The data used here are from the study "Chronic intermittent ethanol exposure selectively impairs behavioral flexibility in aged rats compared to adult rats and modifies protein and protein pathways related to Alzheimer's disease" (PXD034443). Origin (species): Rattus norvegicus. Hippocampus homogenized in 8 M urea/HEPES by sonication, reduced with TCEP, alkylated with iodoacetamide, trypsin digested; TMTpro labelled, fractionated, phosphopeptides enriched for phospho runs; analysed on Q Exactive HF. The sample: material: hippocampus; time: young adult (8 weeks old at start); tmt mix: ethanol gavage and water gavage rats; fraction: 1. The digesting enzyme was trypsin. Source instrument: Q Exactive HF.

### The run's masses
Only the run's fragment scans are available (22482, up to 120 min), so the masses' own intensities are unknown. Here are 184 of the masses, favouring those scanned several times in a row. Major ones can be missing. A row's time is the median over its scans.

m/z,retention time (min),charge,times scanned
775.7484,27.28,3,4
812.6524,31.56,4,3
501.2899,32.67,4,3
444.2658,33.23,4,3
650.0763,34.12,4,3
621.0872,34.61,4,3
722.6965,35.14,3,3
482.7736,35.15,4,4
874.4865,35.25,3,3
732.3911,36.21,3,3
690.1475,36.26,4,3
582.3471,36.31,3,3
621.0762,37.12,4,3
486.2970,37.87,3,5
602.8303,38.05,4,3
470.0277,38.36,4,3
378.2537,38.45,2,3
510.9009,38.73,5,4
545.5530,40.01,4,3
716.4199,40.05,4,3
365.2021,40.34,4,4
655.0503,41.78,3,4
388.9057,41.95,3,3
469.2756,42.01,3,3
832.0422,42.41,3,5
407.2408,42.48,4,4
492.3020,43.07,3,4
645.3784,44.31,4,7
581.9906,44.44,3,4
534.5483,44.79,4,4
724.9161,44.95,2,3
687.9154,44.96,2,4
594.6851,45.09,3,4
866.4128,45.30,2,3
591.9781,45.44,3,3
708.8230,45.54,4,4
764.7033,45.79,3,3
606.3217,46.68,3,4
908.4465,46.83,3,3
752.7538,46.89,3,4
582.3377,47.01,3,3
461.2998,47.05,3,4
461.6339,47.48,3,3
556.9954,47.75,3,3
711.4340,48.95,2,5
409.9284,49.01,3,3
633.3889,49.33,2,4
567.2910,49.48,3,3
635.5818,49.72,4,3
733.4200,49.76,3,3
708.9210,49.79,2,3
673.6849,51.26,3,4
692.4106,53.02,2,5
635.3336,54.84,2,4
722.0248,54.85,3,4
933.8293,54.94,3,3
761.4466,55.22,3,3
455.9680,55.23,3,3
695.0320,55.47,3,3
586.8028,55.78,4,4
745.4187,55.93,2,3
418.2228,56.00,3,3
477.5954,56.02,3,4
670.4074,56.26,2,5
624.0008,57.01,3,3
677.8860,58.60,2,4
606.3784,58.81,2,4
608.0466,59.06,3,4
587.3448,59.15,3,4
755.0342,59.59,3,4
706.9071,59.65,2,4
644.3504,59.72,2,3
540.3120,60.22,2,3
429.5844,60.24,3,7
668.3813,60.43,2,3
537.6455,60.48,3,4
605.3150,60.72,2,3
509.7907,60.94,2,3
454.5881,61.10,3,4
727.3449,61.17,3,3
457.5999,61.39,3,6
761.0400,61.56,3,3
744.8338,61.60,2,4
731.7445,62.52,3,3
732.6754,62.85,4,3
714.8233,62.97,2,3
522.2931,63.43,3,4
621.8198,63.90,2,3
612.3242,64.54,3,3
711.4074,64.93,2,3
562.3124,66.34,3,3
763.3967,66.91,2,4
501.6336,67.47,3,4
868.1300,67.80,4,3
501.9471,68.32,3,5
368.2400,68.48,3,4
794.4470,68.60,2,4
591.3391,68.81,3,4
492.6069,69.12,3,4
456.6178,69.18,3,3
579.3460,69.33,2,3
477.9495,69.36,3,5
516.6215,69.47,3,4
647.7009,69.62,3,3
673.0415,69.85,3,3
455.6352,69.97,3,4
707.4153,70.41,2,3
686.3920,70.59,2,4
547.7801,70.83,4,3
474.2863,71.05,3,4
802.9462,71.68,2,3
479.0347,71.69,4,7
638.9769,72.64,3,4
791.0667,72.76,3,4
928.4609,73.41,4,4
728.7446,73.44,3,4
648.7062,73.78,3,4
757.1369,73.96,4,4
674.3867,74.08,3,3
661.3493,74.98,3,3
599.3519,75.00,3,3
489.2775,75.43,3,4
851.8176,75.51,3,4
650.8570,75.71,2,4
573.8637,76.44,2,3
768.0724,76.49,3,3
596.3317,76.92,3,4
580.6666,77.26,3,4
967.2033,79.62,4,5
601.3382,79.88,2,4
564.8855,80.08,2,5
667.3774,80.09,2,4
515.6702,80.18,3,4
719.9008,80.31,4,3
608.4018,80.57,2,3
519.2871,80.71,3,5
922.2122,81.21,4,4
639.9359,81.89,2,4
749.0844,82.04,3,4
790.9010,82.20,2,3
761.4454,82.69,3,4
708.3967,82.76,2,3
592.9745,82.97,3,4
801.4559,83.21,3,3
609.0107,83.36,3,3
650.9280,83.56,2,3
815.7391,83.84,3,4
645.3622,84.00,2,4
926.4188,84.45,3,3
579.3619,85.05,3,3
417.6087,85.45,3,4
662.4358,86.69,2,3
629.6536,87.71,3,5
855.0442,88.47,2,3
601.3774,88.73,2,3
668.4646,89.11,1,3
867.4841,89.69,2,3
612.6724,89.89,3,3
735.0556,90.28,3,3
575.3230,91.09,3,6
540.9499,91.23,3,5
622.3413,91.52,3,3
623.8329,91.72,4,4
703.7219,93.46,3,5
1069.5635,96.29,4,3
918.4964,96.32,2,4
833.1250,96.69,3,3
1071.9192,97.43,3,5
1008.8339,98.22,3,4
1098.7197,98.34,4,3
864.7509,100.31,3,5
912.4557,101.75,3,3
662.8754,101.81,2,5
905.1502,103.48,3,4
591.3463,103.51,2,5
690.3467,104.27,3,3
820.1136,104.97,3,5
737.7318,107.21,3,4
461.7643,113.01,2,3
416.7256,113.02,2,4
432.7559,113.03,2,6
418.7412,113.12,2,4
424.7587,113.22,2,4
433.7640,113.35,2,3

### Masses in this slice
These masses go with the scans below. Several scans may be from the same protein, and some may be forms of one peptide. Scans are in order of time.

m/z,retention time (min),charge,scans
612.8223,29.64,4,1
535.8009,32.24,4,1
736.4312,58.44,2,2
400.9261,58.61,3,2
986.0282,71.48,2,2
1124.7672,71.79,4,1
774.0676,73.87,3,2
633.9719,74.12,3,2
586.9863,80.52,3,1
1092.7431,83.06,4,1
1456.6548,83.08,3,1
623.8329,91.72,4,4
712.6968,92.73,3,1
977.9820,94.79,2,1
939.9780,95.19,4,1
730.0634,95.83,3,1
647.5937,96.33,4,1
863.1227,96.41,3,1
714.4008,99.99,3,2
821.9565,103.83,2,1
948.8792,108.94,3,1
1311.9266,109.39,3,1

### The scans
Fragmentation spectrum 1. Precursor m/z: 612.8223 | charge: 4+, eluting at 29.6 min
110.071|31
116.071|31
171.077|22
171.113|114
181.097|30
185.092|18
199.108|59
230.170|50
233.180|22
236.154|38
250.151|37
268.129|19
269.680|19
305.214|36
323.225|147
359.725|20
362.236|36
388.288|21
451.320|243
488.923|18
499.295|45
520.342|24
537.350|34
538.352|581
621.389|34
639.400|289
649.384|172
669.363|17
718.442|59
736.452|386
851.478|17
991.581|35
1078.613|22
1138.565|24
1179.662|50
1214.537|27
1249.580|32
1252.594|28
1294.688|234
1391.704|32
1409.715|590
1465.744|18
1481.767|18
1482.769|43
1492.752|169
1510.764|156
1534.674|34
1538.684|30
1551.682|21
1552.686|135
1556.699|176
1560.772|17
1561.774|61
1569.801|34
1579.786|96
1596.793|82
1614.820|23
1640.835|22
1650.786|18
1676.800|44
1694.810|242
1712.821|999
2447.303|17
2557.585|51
Marked peaks: no ion series assigned
Possible peptides: not identified

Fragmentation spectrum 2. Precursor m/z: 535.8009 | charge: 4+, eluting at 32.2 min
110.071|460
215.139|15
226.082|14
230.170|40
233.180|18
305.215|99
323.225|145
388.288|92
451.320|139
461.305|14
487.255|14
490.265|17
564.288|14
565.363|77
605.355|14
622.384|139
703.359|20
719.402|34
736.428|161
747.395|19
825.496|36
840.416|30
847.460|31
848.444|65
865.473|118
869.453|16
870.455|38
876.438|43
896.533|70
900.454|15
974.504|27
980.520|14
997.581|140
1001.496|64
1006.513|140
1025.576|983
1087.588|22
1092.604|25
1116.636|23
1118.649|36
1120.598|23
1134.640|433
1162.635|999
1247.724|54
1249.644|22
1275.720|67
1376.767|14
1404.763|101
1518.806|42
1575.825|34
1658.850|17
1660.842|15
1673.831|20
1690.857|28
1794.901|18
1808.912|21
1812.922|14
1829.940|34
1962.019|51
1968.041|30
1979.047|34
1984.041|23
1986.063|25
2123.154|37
Marked peaks: {"y12": 1404.763, "y14": 1575.825, "b2": 565.363, "b4": 736.428, "b8": 1162.635, "b9": 1275.720, "b4-NH3": 719.402, "b5-NH3": 847.460, "cleaved tag": 305.215}
Possible peptides:
1. [+304.2071]-LFNGQQGIIIQNFSTR (medium, 70%)

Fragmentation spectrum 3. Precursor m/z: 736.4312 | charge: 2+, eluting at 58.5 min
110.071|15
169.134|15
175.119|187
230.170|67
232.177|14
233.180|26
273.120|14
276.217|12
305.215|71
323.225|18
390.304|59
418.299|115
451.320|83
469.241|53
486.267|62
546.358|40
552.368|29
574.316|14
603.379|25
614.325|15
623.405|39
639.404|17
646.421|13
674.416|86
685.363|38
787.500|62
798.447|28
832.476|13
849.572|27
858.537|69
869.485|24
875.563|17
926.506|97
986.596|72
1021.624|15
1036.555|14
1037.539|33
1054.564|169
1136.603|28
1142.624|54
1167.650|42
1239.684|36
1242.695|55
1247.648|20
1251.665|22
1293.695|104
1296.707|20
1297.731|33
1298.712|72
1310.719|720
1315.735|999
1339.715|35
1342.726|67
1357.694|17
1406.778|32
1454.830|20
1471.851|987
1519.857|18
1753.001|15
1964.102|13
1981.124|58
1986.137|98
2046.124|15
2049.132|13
Marked peaks: {"y1": 175.119, "y4": 486.267, "y5": 614.325, "y6": 685.363, "y7": 798.447, "y8": 869.485, "y9": 926.506, "y10": 1054.564, "b1": 418.299, "b2": 546.358, "b3": 603.379, "b4": 674.416, "b5": 787.500, "b6": 858.537, "b7": 986.596, "y2-NH3": 273.120, "y4-NH3": 469.241, "y10-H2O": 1036.555, "y10-NH3": 1037.539, "a1": 390.304, "a4": 646.421, "parent": 1471.851, "cleaved tag": 305.215}
Possible peptides:
1. [+304.2071]-IQGAIAQPVDR (high, 99%)

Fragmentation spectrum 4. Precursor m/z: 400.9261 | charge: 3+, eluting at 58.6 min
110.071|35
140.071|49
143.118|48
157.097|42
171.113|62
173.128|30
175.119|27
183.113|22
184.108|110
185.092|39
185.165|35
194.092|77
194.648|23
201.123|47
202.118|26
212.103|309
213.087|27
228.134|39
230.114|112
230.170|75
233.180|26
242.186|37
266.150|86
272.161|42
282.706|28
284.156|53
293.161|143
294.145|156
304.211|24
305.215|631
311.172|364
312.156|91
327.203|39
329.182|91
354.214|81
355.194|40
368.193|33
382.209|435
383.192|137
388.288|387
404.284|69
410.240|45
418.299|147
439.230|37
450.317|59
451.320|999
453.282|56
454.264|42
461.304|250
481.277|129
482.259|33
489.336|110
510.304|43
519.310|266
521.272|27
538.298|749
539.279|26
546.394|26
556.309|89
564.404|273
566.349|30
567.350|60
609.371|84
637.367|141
Marked peaks: no ion series assigned
Possible peptides: unknown

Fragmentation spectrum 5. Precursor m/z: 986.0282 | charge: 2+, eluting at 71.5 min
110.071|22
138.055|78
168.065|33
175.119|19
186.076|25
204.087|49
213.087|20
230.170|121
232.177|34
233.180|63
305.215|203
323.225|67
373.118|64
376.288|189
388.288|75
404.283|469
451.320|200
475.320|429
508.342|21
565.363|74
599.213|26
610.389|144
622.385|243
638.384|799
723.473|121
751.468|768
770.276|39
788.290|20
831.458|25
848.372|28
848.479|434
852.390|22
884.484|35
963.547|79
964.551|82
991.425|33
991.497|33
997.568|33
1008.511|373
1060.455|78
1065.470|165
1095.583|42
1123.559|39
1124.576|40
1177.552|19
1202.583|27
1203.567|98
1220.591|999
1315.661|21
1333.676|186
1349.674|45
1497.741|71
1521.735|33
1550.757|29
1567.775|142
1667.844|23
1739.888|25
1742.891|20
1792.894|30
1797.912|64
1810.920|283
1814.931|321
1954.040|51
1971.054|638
Marked peaks: {"y1": 451.320, "y2": 565.363, "y3": 622.385, "y5": 848.479, "y6": 1008.511, "y8": 1220.591, "y9": 1333.676, "y11": 1567.775, "b1": 404.283, "b2": 475.320, "b3": 638.384, "b4": 751.468, "b6": 963.547, "b9": 1349.674, "y5-NH3": 831.458, "y8-H2O": 1202.583, "y8-NH3": 1203.567, "y9-H2O": 1315.661, "y11-NH3": 1550.757, "a1": 376.288, "a3": 610.389, "a4": 723.473, "parent": 1971.054, "int. PD": 213.087, "int. PDC[+57.0215]": 373.118, "int. PDC[+57.0215]PE": 599.213, "cleaved tag": 305.215, "b6 13C": 964.551}
Possible peptides:
1. [+304.2071]-VAYLPDC[+57.0215]PEGNK[+304.2071] (high, 99%)

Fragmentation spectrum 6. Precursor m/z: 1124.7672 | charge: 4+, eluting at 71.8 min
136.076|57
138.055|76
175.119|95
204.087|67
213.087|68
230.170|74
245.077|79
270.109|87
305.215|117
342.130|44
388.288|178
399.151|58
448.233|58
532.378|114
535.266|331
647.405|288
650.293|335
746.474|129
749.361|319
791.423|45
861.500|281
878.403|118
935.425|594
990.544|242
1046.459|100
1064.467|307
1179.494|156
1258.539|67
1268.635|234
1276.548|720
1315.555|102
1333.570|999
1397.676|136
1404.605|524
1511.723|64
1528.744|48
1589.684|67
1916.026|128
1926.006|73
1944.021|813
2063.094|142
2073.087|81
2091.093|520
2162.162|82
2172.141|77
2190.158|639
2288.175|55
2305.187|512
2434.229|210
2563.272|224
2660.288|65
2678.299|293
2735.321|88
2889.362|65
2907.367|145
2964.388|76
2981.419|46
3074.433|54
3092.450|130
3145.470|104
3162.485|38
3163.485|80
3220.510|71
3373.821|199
Marked peaks: {"y1": 175.119, "y3": 448.233, "y4": 535.266, "y5": 650.293, "y6": 749.361, "y7": 878.403, "y8": 935.425, "y9": 1064.467, "y10": 1179.494, "y11": 1276.548, "y12": 1333.570, "y13": 1404.605, "y15": 1589.684, "b2": 532.378, "b3": 647.405, "b4": 746.474, "b5": 861.500, "b6": 990.544, "b8": 1268.635, "b9": 1397.676, "b10": 1511.723, "b11": 1944.021, "b12": 2091.093, "b13": 2190.158, "b14": 2305.187, "b15": 2434.229, "b16": 2563.272, "b17": 2678.299, "b18": 2735.321, "b20": 2907.367, "b21": 2964.388, "b22": 3092.450, "b23": 3163.485, "b24": 3220.510, "y9-H2O": 1046.459, "y11-H2O": 1258.539, "y12-H2O": 1315.555, "b11-H2O": 1926.006, "b12-H2O": 2073.087, "b13-H2O": 2172.141, "b14-NH3": 2288.175, "b17-H2O": 2660.288, "b20-H2O": 2889.362, "b22-H2O": 3074.433, "b23-H2O": 3145.470, "a11": 1916.026, "a12": 2063.094, "a13": 2162.162, "int. PD": 213.087, "int. DE": 245.077, "int. GPD": 270.109, "int. PDE": 342.130, "int. GPDE": 399.151, "int. DENK[+304.2071]": 791.423, "imm(Y)": 136.076, "cleaved tag": 305.215}
Possible peptides:
1. K[+304.2071]VDVDEYDENK[+304.2071]FVDEEDGGDGQAGPDEGEVDSC[+57.0215]LR (high, 99%)

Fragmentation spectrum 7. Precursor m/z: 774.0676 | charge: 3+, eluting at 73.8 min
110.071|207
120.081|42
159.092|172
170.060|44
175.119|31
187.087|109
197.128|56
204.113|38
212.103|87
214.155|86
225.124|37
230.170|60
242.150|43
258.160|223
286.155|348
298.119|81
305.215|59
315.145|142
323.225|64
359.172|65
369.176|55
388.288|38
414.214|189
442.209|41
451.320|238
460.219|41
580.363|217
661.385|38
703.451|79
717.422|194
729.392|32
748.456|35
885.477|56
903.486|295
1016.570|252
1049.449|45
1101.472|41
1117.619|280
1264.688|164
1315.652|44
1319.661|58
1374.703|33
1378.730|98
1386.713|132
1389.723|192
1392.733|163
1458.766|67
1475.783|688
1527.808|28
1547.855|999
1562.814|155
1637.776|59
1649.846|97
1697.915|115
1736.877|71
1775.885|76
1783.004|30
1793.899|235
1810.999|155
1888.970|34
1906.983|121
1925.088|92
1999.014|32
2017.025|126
Marked peaks: {"y1": 451.320, "y2": 580.363, "y3": 717.422, "y5": 903.486, "y6": 1016.570, "y7": 1117.619, "y8": 1264.688, "y9": 1378.730, "y10": 1475.783, "y11": 1562.814, "y12": 1649.846, "y13": 1736.877, "y14": 1793.899, "y15": 1906.983, "b2": 286.155, "b3": 414.214, "y5-H2O": 885.477, "y10-NH3": 1458.766, "y10-H2O²⁺": 729.392, "y14-H2O": 1775.885, "y15-H2O": 1888.970, "y16-H2O": 2017.025, "a2": 258.160, "int. PN": 212.103, "int. QL-CO": 214.155, "int. QL": 242.150, "int. WQ": 315.145, "int. PNF": 359.172, "int. PNFT": 460.219, "imm(H)": 110.071, "imm(F)": 120.081, "imm(W)": 159.092, "cleaved tag": 305.215}
Possible peptides:
1. VWQLGSSSPNFTLEGHEK[+304.2071] (high, 99%)

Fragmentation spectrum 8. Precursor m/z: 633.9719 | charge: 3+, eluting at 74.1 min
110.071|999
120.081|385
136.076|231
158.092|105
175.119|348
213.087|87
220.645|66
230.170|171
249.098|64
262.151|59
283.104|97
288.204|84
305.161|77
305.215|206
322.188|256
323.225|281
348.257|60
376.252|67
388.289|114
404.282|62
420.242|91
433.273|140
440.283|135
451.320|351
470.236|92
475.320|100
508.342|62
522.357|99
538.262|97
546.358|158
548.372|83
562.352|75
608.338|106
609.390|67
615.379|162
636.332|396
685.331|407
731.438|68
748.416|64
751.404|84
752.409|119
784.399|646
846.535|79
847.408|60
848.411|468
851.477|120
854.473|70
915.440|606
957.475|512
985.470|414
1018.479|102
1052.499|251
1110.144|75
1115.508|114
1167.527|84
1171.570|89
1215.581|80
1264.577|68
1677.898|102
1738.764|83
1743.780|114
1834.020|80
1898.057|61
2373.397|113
Marked peaks: no ion series assigned
Possible peptides: unknown

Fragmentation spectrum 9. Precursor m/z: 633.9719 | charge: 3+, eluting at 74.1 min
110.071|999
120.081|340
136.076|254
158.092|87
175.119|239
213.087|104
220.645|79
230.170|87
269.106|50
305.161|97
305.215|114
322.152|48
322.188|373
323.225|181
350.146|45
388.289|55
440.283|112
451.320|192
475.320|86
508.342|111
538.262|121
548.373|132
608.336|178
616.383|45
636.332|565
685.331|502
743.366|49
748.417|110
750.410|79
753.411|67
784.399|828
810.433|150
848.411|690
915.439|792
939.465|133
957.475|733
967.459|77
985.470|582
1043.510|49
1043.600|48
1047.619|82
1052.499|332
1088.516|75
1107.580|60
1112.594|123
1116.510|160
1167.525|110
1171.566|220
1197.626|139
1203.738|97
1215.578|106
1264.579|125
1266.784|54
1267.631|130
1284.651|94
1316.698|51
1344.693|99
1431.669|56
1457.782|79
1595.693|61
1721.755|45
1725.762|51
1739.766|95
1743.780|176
Marked peaks: {"y1": 175.119, "y2": 322.188, "y4": 538.262, "y5": 685.331, "y6": 784.399, "y7": 915.439, "y8": 1052.499, "y9": 1167.525, "y10": 1264.579, "b3": 636.332, "b5": 848.411, "b6": 985.470, "b7": 1116.510, "b8": 1215.578, "y1-NH3": 158.092, "y2-NH3": 305.161, "b6-H2O": 967.459, "b10-H2O": 1431.669, "a3": 608.336, "a6": 957.475, "a7": 1088.516, "int. PD": 213.087, "int. HM": 269.106, "int. PDH": 350.146, "imm(H)": 110.071, "imm(F)": 120.081, "imm(Y)": 136.076, "cleaved tag": 305.215}
Possible peptides:
1. [+304.2071]-Q[-17.0265]GYPDHMVFSEFR (medium, 70%)

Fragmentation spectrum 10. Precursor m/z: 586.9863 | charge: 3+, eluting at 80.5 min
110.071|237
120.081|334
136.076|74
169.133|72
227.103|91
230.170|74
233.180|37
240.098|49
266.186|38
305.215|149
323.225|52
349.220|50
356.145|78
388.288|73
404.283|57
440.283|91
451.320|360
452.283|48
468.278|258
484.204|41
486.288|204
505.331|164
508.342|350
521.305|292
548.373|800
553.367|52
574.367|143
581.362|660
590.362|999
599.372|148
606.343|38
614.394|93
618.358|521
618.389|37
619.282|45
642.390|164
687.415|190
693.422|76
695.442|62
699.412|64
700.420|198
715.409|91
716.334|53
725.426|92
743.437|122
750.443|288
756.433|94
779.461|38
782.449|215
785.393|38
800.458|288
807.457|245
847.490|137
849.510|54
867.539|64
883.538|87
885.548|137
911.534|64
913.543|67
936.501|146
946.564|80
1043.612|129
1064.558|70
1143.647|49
Marked peaks: {"y1": 451.320, "y2": 508.342, "y4": 693.422, "y5": 750.443, "y6": 849.510, "y7": 946.564, "y8": 1043.612, "b1": 452.283, "b2": 619.282, "b3": 716.334, "y3-H2O": 618.389, "b2-H3PO4": 521.305, "b3-H3PO4": 618.358, "b4-H3PO4": 715.409, "b6-H3PO4": 911.534, "imm(F)": 120.081, "cleaved tag": 305.215}
Possible peptides:
1. [+304.2071]-FS[+79.9663]PPPVGGQGK[+304.2071] (high, 99%)

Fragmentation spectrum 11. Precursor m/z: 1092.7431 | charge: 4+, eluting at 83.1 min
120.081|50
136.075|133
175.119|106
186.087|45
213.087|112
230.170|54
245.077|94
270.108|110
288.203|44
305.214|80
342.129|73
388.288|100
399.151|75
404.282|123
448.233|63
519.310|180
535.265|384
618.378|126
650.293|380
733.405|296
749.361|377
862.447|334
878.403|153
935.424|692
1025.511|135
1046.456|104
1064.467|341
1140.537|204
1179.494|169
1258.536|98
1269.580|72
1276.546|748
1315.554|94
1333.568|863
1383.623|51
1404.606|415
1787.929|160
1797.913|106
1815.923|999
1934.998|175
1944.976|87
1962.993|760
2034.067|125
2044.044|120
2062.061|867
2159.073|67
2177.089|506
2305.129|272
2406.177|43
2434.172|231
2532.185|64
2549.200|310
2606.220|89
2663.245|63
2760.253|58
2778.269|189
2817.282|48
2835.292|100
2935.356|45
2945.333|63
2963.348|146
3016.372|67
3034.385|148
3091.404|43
Compared with scan 6, this peptide measures about 128.10 Da lighter. Shared peaks include scan 6's y6, y7, y8, y9, y10, y11, y12 and y13. Moved by the same mass: that scan's b2 to 404.282 (b1 here), b3 to 519.310 (b2 here), b4 to 618.378 (b3 here), b5 to 733.405 (b4 here), b6 to 862.447 (b5 here).
Marked peaks: {"y1": 175.119, "y2": 288.203, "y3": 448.233, "y4": 535.265, "y5": 650.293, "y6": 749.361, "y7": 878.403, "y8": 935.424, "y9": 1064.467, "y10": 1179.494, "y11": 1276.546, "y12": 1333.568, "y13": 1404.606, "b1": 404.282, "b2": 519.310, "b3": 618.378, "b4": 733.405, "b5": 862.447, "b6": 1025.511, "b7": 1140.537, "b8": 1269.580, "b9": 1383.623, "b10": 1815.923, "b11": 1962.993, "b12": 2062.061, "b13": 2177.089, "y9-H2O": 1046.456, "y11-H2O": 1258.536, "y12-H2O": 1315.554, "b10-H2O": 1797.913, "b11-H2O": 1944.976, "b12-H2O": 2044.044, "b13-H2O": 2159.073, "b16-H2O": 2532.185, "a10": 1787.929, "a11": 1934.998, "a12": 2034.067, "int. GQ": 186.087, "int. PD": 213.087, "int. DE": 245.077, "int. GPD": 270.108, "int. PDE": 342.129, "int. GPDE": 399.151, "imm(F)": 120.081, "imm(Y)": 136.075, "cleaved tag": 305.214}
Possible peptides:
1. [+304.2071]-VDVDEYDENK[+304.2071]FVDEEDGGDGQAGPDEGEVDSC[+57.0215]LR (high, 99%)

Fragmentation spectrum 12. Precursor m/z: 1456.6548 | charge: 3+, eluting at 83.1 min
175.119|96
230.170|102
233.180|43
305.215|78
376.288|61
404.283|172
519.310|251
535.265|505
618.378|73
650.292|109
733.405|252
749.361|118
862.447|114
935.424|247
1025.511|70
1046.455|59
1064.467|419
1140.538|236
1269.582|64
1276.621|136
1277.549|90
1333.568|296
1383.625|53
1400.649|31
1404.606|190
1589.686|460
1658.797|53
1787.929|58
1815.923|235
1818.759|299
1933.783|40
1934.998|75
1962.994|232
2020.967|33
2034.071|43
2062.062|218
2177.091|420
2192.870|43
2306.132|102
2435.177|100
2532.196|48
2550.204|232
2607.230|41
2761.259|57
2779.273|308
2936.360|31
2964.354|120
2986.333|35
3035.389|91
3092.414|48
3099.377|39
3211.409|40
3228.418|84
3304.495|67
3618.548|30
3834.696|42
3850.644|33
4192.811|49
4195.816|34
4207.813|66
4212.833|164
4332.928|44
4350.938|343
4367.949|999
The same neutral mass as scan 11, in a different charge state and at about the same time. Shared peaks include that scan's y1, y4, y5, y6, y8, y9, y12 and y13.
Marked peaks: {"y1": 175.119, "y4": 535.265, "y5": 650.292, "y6": 749.361, "y8": 935.424, "y9": 1064.467, "y12": 1333.568, "y13": 1404.606, "y15": 1589.686, "y18": 1818.759, "y19": 1933.783, "y26": 3099.377, "y27": 3228.418, "b1": 404.283, "b2": 519.310, "b3": 618.378, "b4": 733.405, "b5": 862.447, "b6": 1025.511, "b7": 1140.538, "b8": 1269.582, "b9": 1383.625, "b10": 1815.923, "b11": 1962.994, "b12": 2062.062, "b13": 2177.091, "b14": 2306.132, "b15": 2435.177, "b16": 2550.204, "b17": 2607.230, "b19": 2779.273, "b21": 2964.354, "b22": 3035.389, "b23": 3092.414, "b25": 3304.495, "y9-H2O": 1046.455, "y27-NH3": 3211.409, "y30-NH3": 3618.548, "b16-H2O": 2532.196, "b19-H2O": 2761.259, "a1": 376.288, "a10": 1787.929, "a11": 1934.998, "a12": 2034.071, "a21": 2936.360, "parent": 4367.949, "cleaved tag": 305.215}
Possible peptides:
1. [+304.2071]-VDVDEYDENK[+304.2071]FVDEEDGGDGQAGPDEGEVDSC[+57.0215]LR (high, 99%)

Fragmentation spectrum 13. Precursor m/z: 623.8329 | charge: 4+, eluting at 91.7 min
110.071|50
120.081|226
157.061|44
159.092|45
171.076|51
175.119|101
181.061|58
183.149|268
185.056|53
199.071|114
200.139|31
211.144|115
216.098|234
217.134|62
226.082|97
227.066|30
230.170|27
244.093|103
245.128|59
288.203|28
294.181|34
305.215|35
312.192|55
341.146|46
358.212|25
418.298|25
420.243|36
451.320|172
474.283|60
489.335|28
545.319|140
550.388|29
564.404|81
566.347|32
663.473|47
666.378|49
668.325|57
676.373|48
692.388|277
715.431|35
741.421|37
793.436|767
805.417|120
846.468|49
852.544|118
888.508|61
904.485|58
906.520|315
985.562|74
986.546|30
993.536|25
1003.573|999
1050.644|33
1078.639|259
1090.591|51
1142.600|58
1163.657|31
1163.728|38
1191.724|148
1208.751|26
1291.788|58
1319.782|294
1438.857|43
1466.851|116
Marked peaks: no ion series assigned
Possible peptides: no peptide assigned

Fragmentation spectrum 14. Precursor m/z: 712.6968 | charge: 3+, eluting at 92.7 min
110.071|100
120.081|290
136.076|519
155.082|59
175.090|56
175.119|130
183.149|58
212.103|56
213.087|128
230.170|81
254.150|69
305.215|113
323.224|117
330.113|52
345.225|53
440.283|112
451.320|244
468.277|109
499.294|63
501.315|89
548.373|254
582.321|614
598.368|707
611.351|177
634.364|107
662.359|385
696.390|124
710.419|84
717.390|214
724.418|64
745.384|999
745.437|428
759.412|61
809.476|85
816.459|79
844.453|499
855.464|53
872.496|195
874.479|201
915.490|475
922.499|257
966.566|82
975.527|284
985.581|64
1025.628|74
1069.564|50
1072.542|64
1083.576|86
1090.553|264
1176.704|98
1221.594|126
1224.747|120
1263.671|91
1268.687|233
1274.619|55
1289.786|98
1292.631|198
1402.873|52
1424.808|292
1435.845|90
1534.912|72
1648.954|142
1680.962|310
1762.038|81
Marked peaks: {"y1": 175.119, "y3": 345.225, "y5": 501.315, "y6": 598.368, "y7": 745.437, "y8": 874.479, "y9": 975.527, "y10": 1090.553, "y11": 1221.594, "y12": 1292.631, "b1": 468.277, "b2": 582.321, "b3": 745.384, "b4": 844.453, "b5": 915.490, "y10-H2O": 1072.542, "y12-H2O": 1274.619, "a1": 440.283, "a3": 717.390, "a4": 816.459, "int. PG": 155.082, "int. PGV": 254.150, "imm(F)": 120.081, "imm(Y)": 136.076, "cleaved tag": 305.215}
Possible peptides:
1. [+304.2071]-YNYVAMDTEFPGVVAR (high, 99%)

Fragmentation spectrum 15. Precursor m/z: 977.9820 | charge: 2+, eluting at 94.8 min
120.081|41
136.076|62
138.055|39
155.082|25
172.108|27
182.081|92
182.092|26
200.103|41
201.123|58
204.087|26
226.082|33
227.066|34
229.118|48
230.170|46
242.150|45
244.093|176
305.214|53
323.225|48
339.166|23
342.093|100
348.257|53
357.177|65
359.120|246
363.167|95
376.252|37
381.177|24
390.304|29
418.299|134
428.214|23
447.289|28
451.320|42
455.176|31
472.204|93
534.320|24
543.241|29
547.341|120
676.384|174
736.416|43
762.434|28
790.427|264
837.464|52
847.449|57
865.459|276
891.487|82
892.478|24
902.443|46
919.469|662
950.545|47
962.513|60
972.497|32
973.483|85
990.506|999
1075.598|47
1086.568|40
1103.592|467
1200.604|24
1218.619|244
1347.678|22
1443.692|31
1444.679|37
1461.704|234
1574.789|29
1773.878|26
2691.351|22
Marked peaks: {"y1": 182.081, "y3": 381.177, "b1": 418.299, "b2": 547.341, "b3": 676.384, "b4": 790.427, "b5": 919.469, "b6": 990.506, "b7": 1103.592, "b8": 1218.619, "b10": 1461.704, "b11": 1574.789, "b13": 1773.878, "y3-H2O": 363.167, "b5-NH3": 902.443, "b6-H2O": 972.497, "b6-NH3": 973.483, "b7-NH3": 1086.568, "b8-H2O": 1200.604, "b10-H2O": 1443.692, "b10-NH3": 1444.679, "a1": 390.304, "a4": 762.434, "a6": 962.513, "a7": 1075.598, "int. QA-CO": 172.108, "int. QA": 200.103, "int. ID-CO": 201.123, "int. EN-H2O": 226.082, "int. ID": 229.118, "int. LQ": 242.150, "int. EN": 244.093, "int. IDQ": 357.177, "int. DQD": 359.120, "int. NEAI": 428.214, "int. IDQD": 472.204, "imm(Y)": 136.076, "cleaved tag": 305.214}
Possible peptides:
1. [+304.2071]-LEENEAIDQDLQAY (high, 99%)

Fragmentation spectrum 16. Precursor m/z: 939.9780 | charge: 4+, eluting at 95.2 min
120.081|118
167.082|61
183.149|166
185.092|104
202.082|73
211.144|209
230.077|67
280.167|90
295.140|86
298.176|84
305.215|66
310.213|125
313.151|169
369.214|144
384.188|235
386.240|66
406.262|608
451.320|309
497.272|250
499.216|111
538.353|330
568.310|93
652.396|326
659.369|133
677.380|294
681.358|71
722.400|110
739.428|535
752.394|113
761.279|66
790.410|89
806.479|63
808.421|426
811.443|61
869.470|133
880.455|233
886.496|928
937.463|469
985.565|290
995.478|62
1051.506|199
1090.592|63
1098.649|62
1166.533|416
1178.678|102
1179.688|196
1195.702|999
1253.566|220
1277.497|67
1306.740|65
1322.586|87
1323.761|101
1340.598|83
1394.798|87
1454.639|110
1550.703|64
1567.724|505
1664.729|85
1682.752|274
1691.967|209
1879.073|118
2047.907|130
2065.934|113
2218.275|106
Marked peaks: {"y1": 451.320, "y2": 538.353, "y3": 652.396, "y4": 739.428, "y5": 886.496, "y6": 985.565, "y7": 1098.649, "y8": 1195.702, "y9": 1323.761, "y10": 1394.798, "y13": 1691.967, "b1": 406.262, "b4": 677.380, "b5": 808.421, "b6": 937.463, "b7": 1051.506, "b8": 1166.533, "b9": 1253.566, "b10": 1340.598, "b11": 1454.639, "b12": 1567.724, "b13": 1682.752, "b17": 2065.934, "y4-NH3": 722.400, "y5-NH3": 869.470, "y8-NH3": 1178.678, "y9-NH3": 1306.740, "b4-H2O": 659.369, "b5-H2O": 790.410, "b10-H2O": 1322.586, "b12-NH3": 1550.703, "b13-H2O": 1664.729, "b17-H2O": 2047.907, "int. PS-H2O": 167.082, "int. PL-CO": 183.149, "int. PS": 185.092, "int. SN": 202.082, "int. PL": 211.144, "int. ND": 230.077, "int. PSL-H2O": 280.167, "int. PSQ-H2O": 295.140, "int. PSL": 298.176, "int. PLV": 310.213, "int. PSQ": 313.151, "int. APSL": 369.214, "int. PSQA": 384.188, "int. PSLAQ": 497.272, "imm(F)": 120.081, "cleaved tag": 305.215}
Possible peptides:
1. [+304.2071]-TPSSMENDSSNLDPSQAPSLAQPLVFSNSK[+304.2071] (high, 99%)

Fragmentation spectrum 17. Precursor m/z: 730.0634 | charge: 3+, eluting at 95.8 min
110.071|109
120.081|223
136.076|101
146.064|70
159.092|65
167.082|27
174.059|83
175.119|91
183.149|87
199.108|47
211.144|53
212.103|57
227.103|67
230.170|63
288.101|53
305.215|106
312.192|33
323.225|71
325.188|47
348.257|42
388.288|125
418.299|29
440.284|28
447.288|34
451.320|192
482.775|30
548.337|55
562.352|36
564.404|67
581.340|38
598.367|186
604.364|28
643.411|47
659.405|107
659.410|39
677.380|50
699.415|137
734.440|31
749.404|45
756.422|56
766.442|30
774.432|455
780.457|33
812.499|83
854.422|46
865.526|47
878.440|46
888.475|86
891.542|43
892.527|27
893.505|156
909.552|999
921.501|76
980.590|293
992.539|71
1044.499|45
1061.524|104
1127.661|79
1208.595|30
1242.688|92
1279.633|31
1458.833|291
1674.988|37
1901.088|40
Marked peaks: {"y1": 175.119, "y5": 598.367, "y6": 699.415, "y7": 812.499, "y8": 909.552, "y9": 980.590, "y10": 1127.661, "y11": 1242.688, "y12": 1674.988, "y14": 1901.088, "b1": 174.059, "b2": 288.101, "b6": 1061.524, "b7": 1208.595, "b8": 1279.633, "y5-NH3": 581.340, "y8-H2O": 891.542, "y8-NH3": 892.527, "y13-H2O²⁺": 893.505, "b6-NH3": 1044.499, "a1": 146.064, "int. PL-CO": 183.149, "int. TP": 199.108, "int. PL": 211.144, "int. NP": 212.103, "int. PE": 227.103, "int. PLT": 312.192, "int. PNI": 325.188, "int. K[+304.2071]D": 548.337, "int. EK[+304.2071]": 562.352, "int. PEK[+304.2071]": 659.405, "int. EK[+304.2071]D": 677.380, "int. K[+304.2071]DFA": 766.442, "int. PEK[+304.2071]D": 774.432, "int. PEK[+304.2071]DF": 921.501, "int. PEK[+304.2071]DFA": 992.539, "imm(F)": 120.081, "cleaved tag": 305.215}
Possible peptides:
1. [+42.0106]-MNPEK[+304.2071]DFAPLTPNIVR (high, 99%)

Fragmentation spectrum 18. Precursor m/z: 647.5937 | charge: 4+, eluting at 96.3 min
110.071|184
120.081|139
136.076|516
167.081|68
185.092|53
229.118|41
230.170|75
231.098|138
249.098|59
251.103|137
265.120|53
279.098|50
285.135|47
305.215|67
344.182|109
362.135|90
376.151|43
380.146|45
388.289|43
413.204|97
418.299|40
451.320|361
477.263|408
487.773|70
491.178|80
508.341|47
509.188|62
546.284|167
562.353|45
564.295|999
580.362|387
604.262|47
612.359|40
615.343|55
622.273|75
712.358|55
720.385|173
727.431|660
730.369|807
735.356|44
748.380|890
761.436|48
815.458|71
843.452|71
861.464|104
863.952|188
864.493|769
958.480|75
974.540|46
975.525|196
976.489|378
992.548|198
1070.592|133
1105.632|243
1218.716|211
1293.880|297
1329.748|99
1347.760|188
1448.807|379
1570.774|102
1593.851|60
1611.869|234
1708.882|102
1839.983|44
Marked peaks: {"y1": 451.320, "y2": 580.362, "y3": 727.431, "y4": 864.493, "y5": 992.548, "y6": 1105.632, "y7": 1218.716, "y8": 1347.760, "y9": 1448.807, "y10": 1611.869, "y11²⁺": 863.952, "y12": 1839.983, "b2": 477.263, "b3": 564.295, "b5": 748.380, "b6": 861.464, "b7": 976.489, "y2-H2O": 562.353, "y5-H2O": 974.540, "y5-NH3": 975.525, "y5-H2O²⁺": 487.773, "y8-H2O": 1329.748, "y10-H2O": 1593.851, "y11-H2O": 1708.882, "b3-H2O": 546.284, "b5-H2O": 730.369, "b6-H2O": 843.452, "b7-H2O": 958.480, "a5": 720.385, "int. SP-H2O": 167.081, "int. SP": 185.092, "int. ID": 229.118, "int. TE": 231.098, "int. DY-CO": 251.103, "int. YT": 265.120, "int. DY": 279.098, "int. HF": 285.135, "int. TEL": 344.182, "int. DYT-H2O": 362.135, "int. DYT": 380.146, "int. PSID": 413.204, "int. DYTE": 509.188, "imm(H)": 110.071, "imm(F)": 120.081, "imm(Y)": 136.076, "cleaved tag": 305.215}
Possible peptides:
1. [+304.2071]-GDSPSIDYTELLQHFEK[+304.2071] (high, 99%)

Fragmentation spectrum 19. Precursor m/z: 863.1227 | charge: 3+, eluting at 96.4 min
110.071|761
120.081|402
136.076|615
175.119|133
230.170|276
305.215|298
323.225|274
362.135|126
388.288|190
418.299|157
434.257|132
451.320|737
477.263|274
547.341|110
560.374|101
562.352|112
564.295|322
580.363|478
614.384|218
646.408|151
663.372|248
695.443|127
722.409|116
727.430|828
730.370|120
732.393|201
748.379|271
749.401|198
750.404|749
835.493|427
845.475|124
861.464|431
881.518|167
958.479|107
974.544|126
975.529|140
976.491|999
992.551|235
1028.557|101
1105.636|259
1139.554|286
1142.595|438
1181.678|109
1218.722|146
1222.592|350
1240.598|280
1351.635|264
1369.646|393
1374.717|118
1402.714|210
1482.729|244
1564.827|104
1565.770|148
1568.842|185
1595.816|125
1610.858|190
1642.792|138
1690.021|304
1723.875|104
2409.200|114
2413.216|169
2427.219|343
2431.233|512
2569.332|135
Same neutral mass as scan 18, at another charge and at about the same time. Shared peaks include that scan's b6, b7, y1, y2, y3, y5, y6 and y7.
Marked peaks: {"y1": 451.320, "y2": 580.363, "y3": 727.430, "y5": 992.551, "y6": 1105.636, "y7": 1218.722, "b2": 477.263, "b3": 564.295, "b5": 748.379, "b6": 861.464, "b7": 976.491, "b8": 1139.554, "b9": 1240.598, "b10": 1369.646, "b11": 1482.729, "b12": 1595.816, "b13": 1723.875, "y2-H2O": 562.352, "y5-H2O": 974.544, "y5-NH3": 975.529, "b5-H2O": 730.370, "b7-H2O": 958.479, "b9-H2O": 1222.592, "b10-H2O": 1351.635, "imm(H)": 110.071, "imm(F)": 120.081, "imm(Y)": 136.076, "cleaved tag": 305.215}
Possible peptides:
1. [+304.2071]-GDSPSIDYTELLQHFEK[+304.2071] (high, 99%)

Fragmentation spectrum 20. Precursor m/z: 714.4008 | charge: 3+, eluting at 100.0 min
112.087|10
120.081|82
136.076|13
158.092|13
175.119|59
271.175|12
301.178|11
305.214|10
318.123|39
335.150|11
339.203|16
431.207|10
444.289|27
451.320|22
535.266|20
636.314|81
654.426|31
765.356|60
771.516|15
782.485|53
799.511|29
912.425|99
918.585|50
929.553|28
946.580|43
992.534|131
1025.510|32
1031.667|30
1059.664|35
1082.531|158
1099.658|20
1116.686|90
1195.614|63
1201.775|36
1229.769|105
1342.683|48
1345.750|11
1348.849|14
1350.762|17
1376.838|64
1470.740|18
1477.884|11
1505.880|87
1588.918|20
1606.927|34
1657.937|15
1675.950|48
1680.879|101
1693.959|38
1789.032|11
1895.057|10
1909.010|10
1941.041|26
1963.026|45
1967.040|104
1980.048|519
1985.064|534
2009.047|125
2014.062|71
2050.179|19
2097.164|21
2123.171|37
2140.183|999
Marked peaks: {"y1": 175.119, "y2": 335.150, "y4": 535.266, "y5": 636.314, "y6": 765.356, "y7": 912.425, "y8": 1025.510, "y9": 1082.531, "y10": 1195.614, "y11": 1342.683, "y12": 1470.740, "y14": 1680.879, "b4": 799.511, "b5": 946.580, "b6": 1059.664, "b7": 1116.686, "b8": 1229.769, "b9": 1376.838, "b10": 1505.880, "b11": 1606.927, "b12": 1693.959, "y1-NH3": 158.092, "y2-NH3": 318.123, "y3-NH3": 431.207, "b2-NH3²⁺": 271.175, "b3-NH3": 654.426, "b4-NH3": 782.485, "b5-NH3": 929.553, "b7-NH3": 1099.658, "b11-H2O": 1588.918, "b12-H2O": 1675.950, "b13-H2O": 1789.032, "a4": 771.516, "a5": 918.585, "a6": 1031.667, "a8": 1201.775, "a9": 1348.849, "a10": 1477.884, "int. PLQ": 339.203, "imm(R-NH3)": 112.087, "imm(F)": 120.081, "cleaved tag": 305.214}
Possible peptides:
1. [+304.2071]-RPLQFLGLFETSLC[+57.0215]R (high, 99%)

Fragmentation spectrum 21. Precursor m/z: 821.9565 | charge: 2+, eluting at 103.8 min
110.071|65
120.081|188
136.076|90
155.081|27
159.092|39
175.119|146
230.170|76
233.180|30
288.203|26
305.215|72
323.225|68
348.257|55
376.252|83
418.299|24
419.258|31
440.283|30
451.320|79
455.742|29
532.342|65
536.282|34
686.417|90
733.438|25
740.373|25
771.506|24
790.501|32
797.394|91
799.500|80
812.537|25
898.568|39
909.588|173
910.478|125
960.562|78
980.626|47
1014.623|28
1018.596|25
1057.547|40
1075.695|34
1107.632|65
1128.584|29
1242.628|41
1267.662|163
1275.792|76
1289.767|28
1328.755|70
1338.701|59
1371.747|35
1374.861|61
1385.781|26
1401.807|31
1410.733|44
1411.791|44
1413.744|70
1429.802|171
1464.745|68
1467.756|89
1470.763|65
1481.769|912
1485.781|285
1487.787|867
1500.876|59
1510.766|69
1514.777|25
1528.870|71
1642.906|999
Marked peaks: {"y1": 175.119, "y2": 288.203, "y6": 733.438, "y9": 960.562, "y10": 1107.632, "y11": 1267.662, "b1": 376.252, "b2": 536.282, "b4": 740.373, "b5": 797.394, "b6": 910.478, "b7": 1057.547, "b8": 1128.584, "b9": 1242.628, "a1": 348.257, "parent": 1642.906, "imm(F)": 120.081, "cleaved tag": 305.215}
Possible peptides:
1. [+304.2071]-AC[+57.0215]FGGLFANLIR (high, 99%)

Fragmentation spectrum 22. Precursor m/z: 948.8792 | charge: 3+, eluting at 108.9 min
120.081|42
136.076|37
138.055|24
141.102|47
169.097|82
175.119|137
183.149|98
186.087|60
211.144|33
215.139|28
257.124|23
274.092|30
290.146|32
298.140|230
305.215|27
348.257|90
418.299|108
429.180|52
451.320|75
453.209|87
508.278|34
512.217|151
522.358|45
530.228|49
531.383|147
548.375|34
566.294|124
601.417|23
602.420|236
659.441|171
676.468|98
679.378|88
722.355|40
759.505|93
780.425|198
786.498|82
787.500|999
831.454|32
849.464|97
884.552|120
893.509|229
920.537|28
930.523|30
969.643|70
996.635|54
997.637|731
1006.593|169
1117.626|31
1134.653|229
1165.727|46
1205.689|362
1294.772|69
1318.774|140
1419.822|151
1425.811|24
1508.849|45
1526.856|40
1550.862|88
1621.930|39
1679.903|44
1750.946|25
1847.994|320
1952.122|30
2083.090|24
Marked peaks: {"y1": 175.119, "y2": 290.146, "y3": 453.209, "y4": 566.294, "y5": 679.378, "y6": 780.425, "y7": 893.509, "y8": 1006.593, "y9": 1134.653, "y10": 1205.689, "y11": 1318.774, "y12": 1419.822, "y13": 1550.862, "y14": 1679.903, "y15": 1750.946, "y16": 1847.994, "b1": 418.299, "b2": 531.383, "b3": 602.420, "b4": 659.441, "b5": 787.500, "b6": 884.552, "b7": 997.637, "b9": 1165.727, "b10": 1294.772, "b11": 1425.811, "b12": 1526.856, "b16": 1952.122, "y9-NH3": 1117.626, "y14-H2O²⁺": 831.454, "b12-H2O": 1508.849, "b13-H2O": 1621.930, "a5": 759.505, "a7": 969.643, "int. PA-CO": 141.102, "int. PA": 169.097, "int. PL-CO": 183.149, "int. GQ": 186.087, "int. PL": 211.144, "int. TL": 215.139, "int. AGQ": 257.124, "int. PAE": 298.140, "int. PAEM": 429.180, "int. PLPAE": 508.278, "int. PAEMT": 530.228, "imm(Y)": 136.076, "cleaved tag": 305.215}
Possible peptides:
1. [+304.2071]-LLAGQPLPAEMTLAQLLTLLYDR (high, 99%)

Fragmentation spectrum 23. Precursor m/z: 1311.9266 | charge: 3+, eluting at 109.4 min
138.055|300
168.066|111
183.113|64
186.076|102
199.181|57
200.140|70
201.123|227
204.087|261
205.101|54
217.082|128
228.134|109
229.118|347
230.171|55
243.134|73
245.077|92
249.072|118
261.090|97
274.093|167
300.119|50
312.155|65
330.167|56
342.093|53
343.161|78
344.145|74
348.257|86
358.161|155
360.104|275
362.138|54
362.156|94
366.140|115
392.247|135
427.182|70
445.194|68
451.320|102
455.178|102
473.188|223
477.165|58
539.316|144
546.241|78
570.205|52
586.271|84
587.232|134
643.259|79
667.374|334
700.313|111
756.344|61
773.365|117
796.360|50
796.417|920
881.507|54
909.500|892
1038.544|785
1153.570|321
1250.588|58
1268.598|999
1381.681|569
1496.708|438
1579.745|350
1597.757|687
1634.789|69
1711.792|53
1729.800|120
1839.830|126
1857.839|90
Marked peaks: {"y2": 249.072, "y3": 362.156, "b1": 392.247, "b2": 539.316, "b3": 667.374, "b4": 796.417, "b5": 909.500, "b6": 1038.544, "b7": 1153.570, "b8": 1268.598, "b9": 1381.681, "b10": 1496.708, "b11": 1597.757, "b13": 1857.839, "y3-H2O": 344.145, "b8-H2O": 1250.588, "b11-H2O": 1579.745, "b13-H2O": 1839.830, "a5": 881.507, "int. IN-CO": 200.140, "int. DL-CO": 201.123, "int. DT": 217.082, "int. IN": 228.134, "int. DL": 229.118, "int. EL": 243.134, "int. ED": 245.077, "int. ME": 261.090, "int. LDT-H2O": 312.155, "int. LDT": 330.167, "int. EDD-H2O": 342.093, "int. DIN": 343.161, "int. LED": 358.161, "int. EDD": 360.104, "int. TME": 362.138, "int. DLDT": 445.194, "int. LEDD": 473.188, "int. DTME": 477.165}
Possible peptides:
1. [+304.2071]-SFQELEDDLDTMELEDIDTTDINLDEDILDD (fairly high, 90%)

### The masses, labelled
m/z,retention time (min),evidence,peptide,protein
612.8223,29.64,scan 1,unknown,-
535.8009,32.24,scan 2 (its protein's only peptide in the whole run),[+304.2071]-LFNGQQGIIIQNFSTR (uncertain),"Negr1, if the peptide is right (rests on one peptide)"
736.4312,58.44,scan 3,[+304.2071]-IQGAIAQPVDR,KIAA1549 homolog (D3Z9D0)
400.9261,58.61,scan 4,unknown,-
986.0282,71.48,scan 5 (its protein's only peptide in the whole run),[+304.2071]-VAYLPDC[+57.0215]PEGNK[+304.2071],Dtx3 (rests on one peptide)
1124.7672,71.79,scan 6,K[+304.2071]VDVDEYDENK[+304.2071]FVDEEDGGDGQAGPDEGEVDSC[+57.0215]LR,Arpc5
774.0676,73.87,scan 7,VWQLGSSSPNFTLEGHEK[+304.2071],Copb2
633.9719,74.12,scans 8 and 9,[+304.2071]-Q[-17.0265]GYPDHMVFSEFR (uncertain),"Myo18a, if the peptide is right"
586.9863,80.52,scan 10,[+304.2071]-FS[+79.9663]PPPVGGQGK[+304.2071],Tanc2
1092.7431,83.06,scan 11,[+304.2071]-VDVDEYDENK[+304.2071]FVDEEDGGDGQAGPDEGEVDSC[+57.0215]LR,Arpc5
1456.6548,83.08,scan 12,[+304.2071]-VDVDEYDENK[+304.2071]FVDEEDGGDGQAGPDEGEVDSC[+57.0215]LR,Arpc5
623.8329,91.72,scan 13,unknown,-
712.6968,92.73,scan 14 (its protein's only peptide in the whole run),[+304.2071]-YNYVAMDTEFPGVVAR,Cnot7 (rests on one peptide)
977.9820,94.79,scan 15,[+304.2071]-LEENEAIDQDLQAY,Tanc2
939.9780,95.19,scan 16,[+304.2071]-TPSSMENDSSNLDPSQAPSLAQPLVFSNSK[+304.2071],Ubap2l
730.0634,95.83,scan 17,[+42.0106]-MNPEK[+304.2071]DFAPLTPNIVR,Vac14
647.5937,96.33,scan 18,[+304.2071]-GDSPSIDYTELLQHFEK[+304.2071],Vac14
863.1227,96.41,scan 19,[+304.2071]-GDSPSIDYTELLQHFEK[+304.2071],Vac14
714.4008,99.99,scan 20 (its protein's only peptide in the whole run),[+304.2071]-RPLQFLGLFETSLC[+57.0215]R,Zer1 (rests on one peptide)
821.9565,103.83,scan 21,[+304.2071]-AC[+57.0215]FGGLFANLIR,Birc6
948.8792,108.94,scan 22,[+304.2071]-LLAGQPLPAEMTLAQLLTLLYDR,Birc6
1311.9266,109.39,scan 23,[+304.2071]-SFQELEDDLDTMELEDIDTTDINLDEDILDD,Copb2

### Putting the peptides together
- Scans 6, 11 and 12: 2 peptides of Actin-related protein 2/3 complex subunit 5 (Arpc5, Q4KLF8). These scans cover residues 13-47 of its 151 residues.
- Scans 7 and 23: 2 peptides of Coatomer subunit beta' (Copb2, O35142). These scans cover residues 169-186 and 875-905 of its 905 residues.
- Scans 10 and 15: 2 peptides of Protein TANC2 (Tanc2, F1LTE0). These scans cover residues 600-613 and 1518-1528 of its 1992 residues.
- Scans 17, 18 and 19: 2 peptides of Protein VAC14 homolog (Vac14, Q80W92). These scans cover residues 1-16 and 742-758 of its 783 residues.
- Scans 21 and 22: 2 peptides of Dual E2 ubiquitin-conjugating enzyme/E3 ubiquitin-protein ligase BIRC6 (Birc6, A0A0G2JZ53). These scans cover residues 2981-2992 and 4062-4084 of its 4949 residues.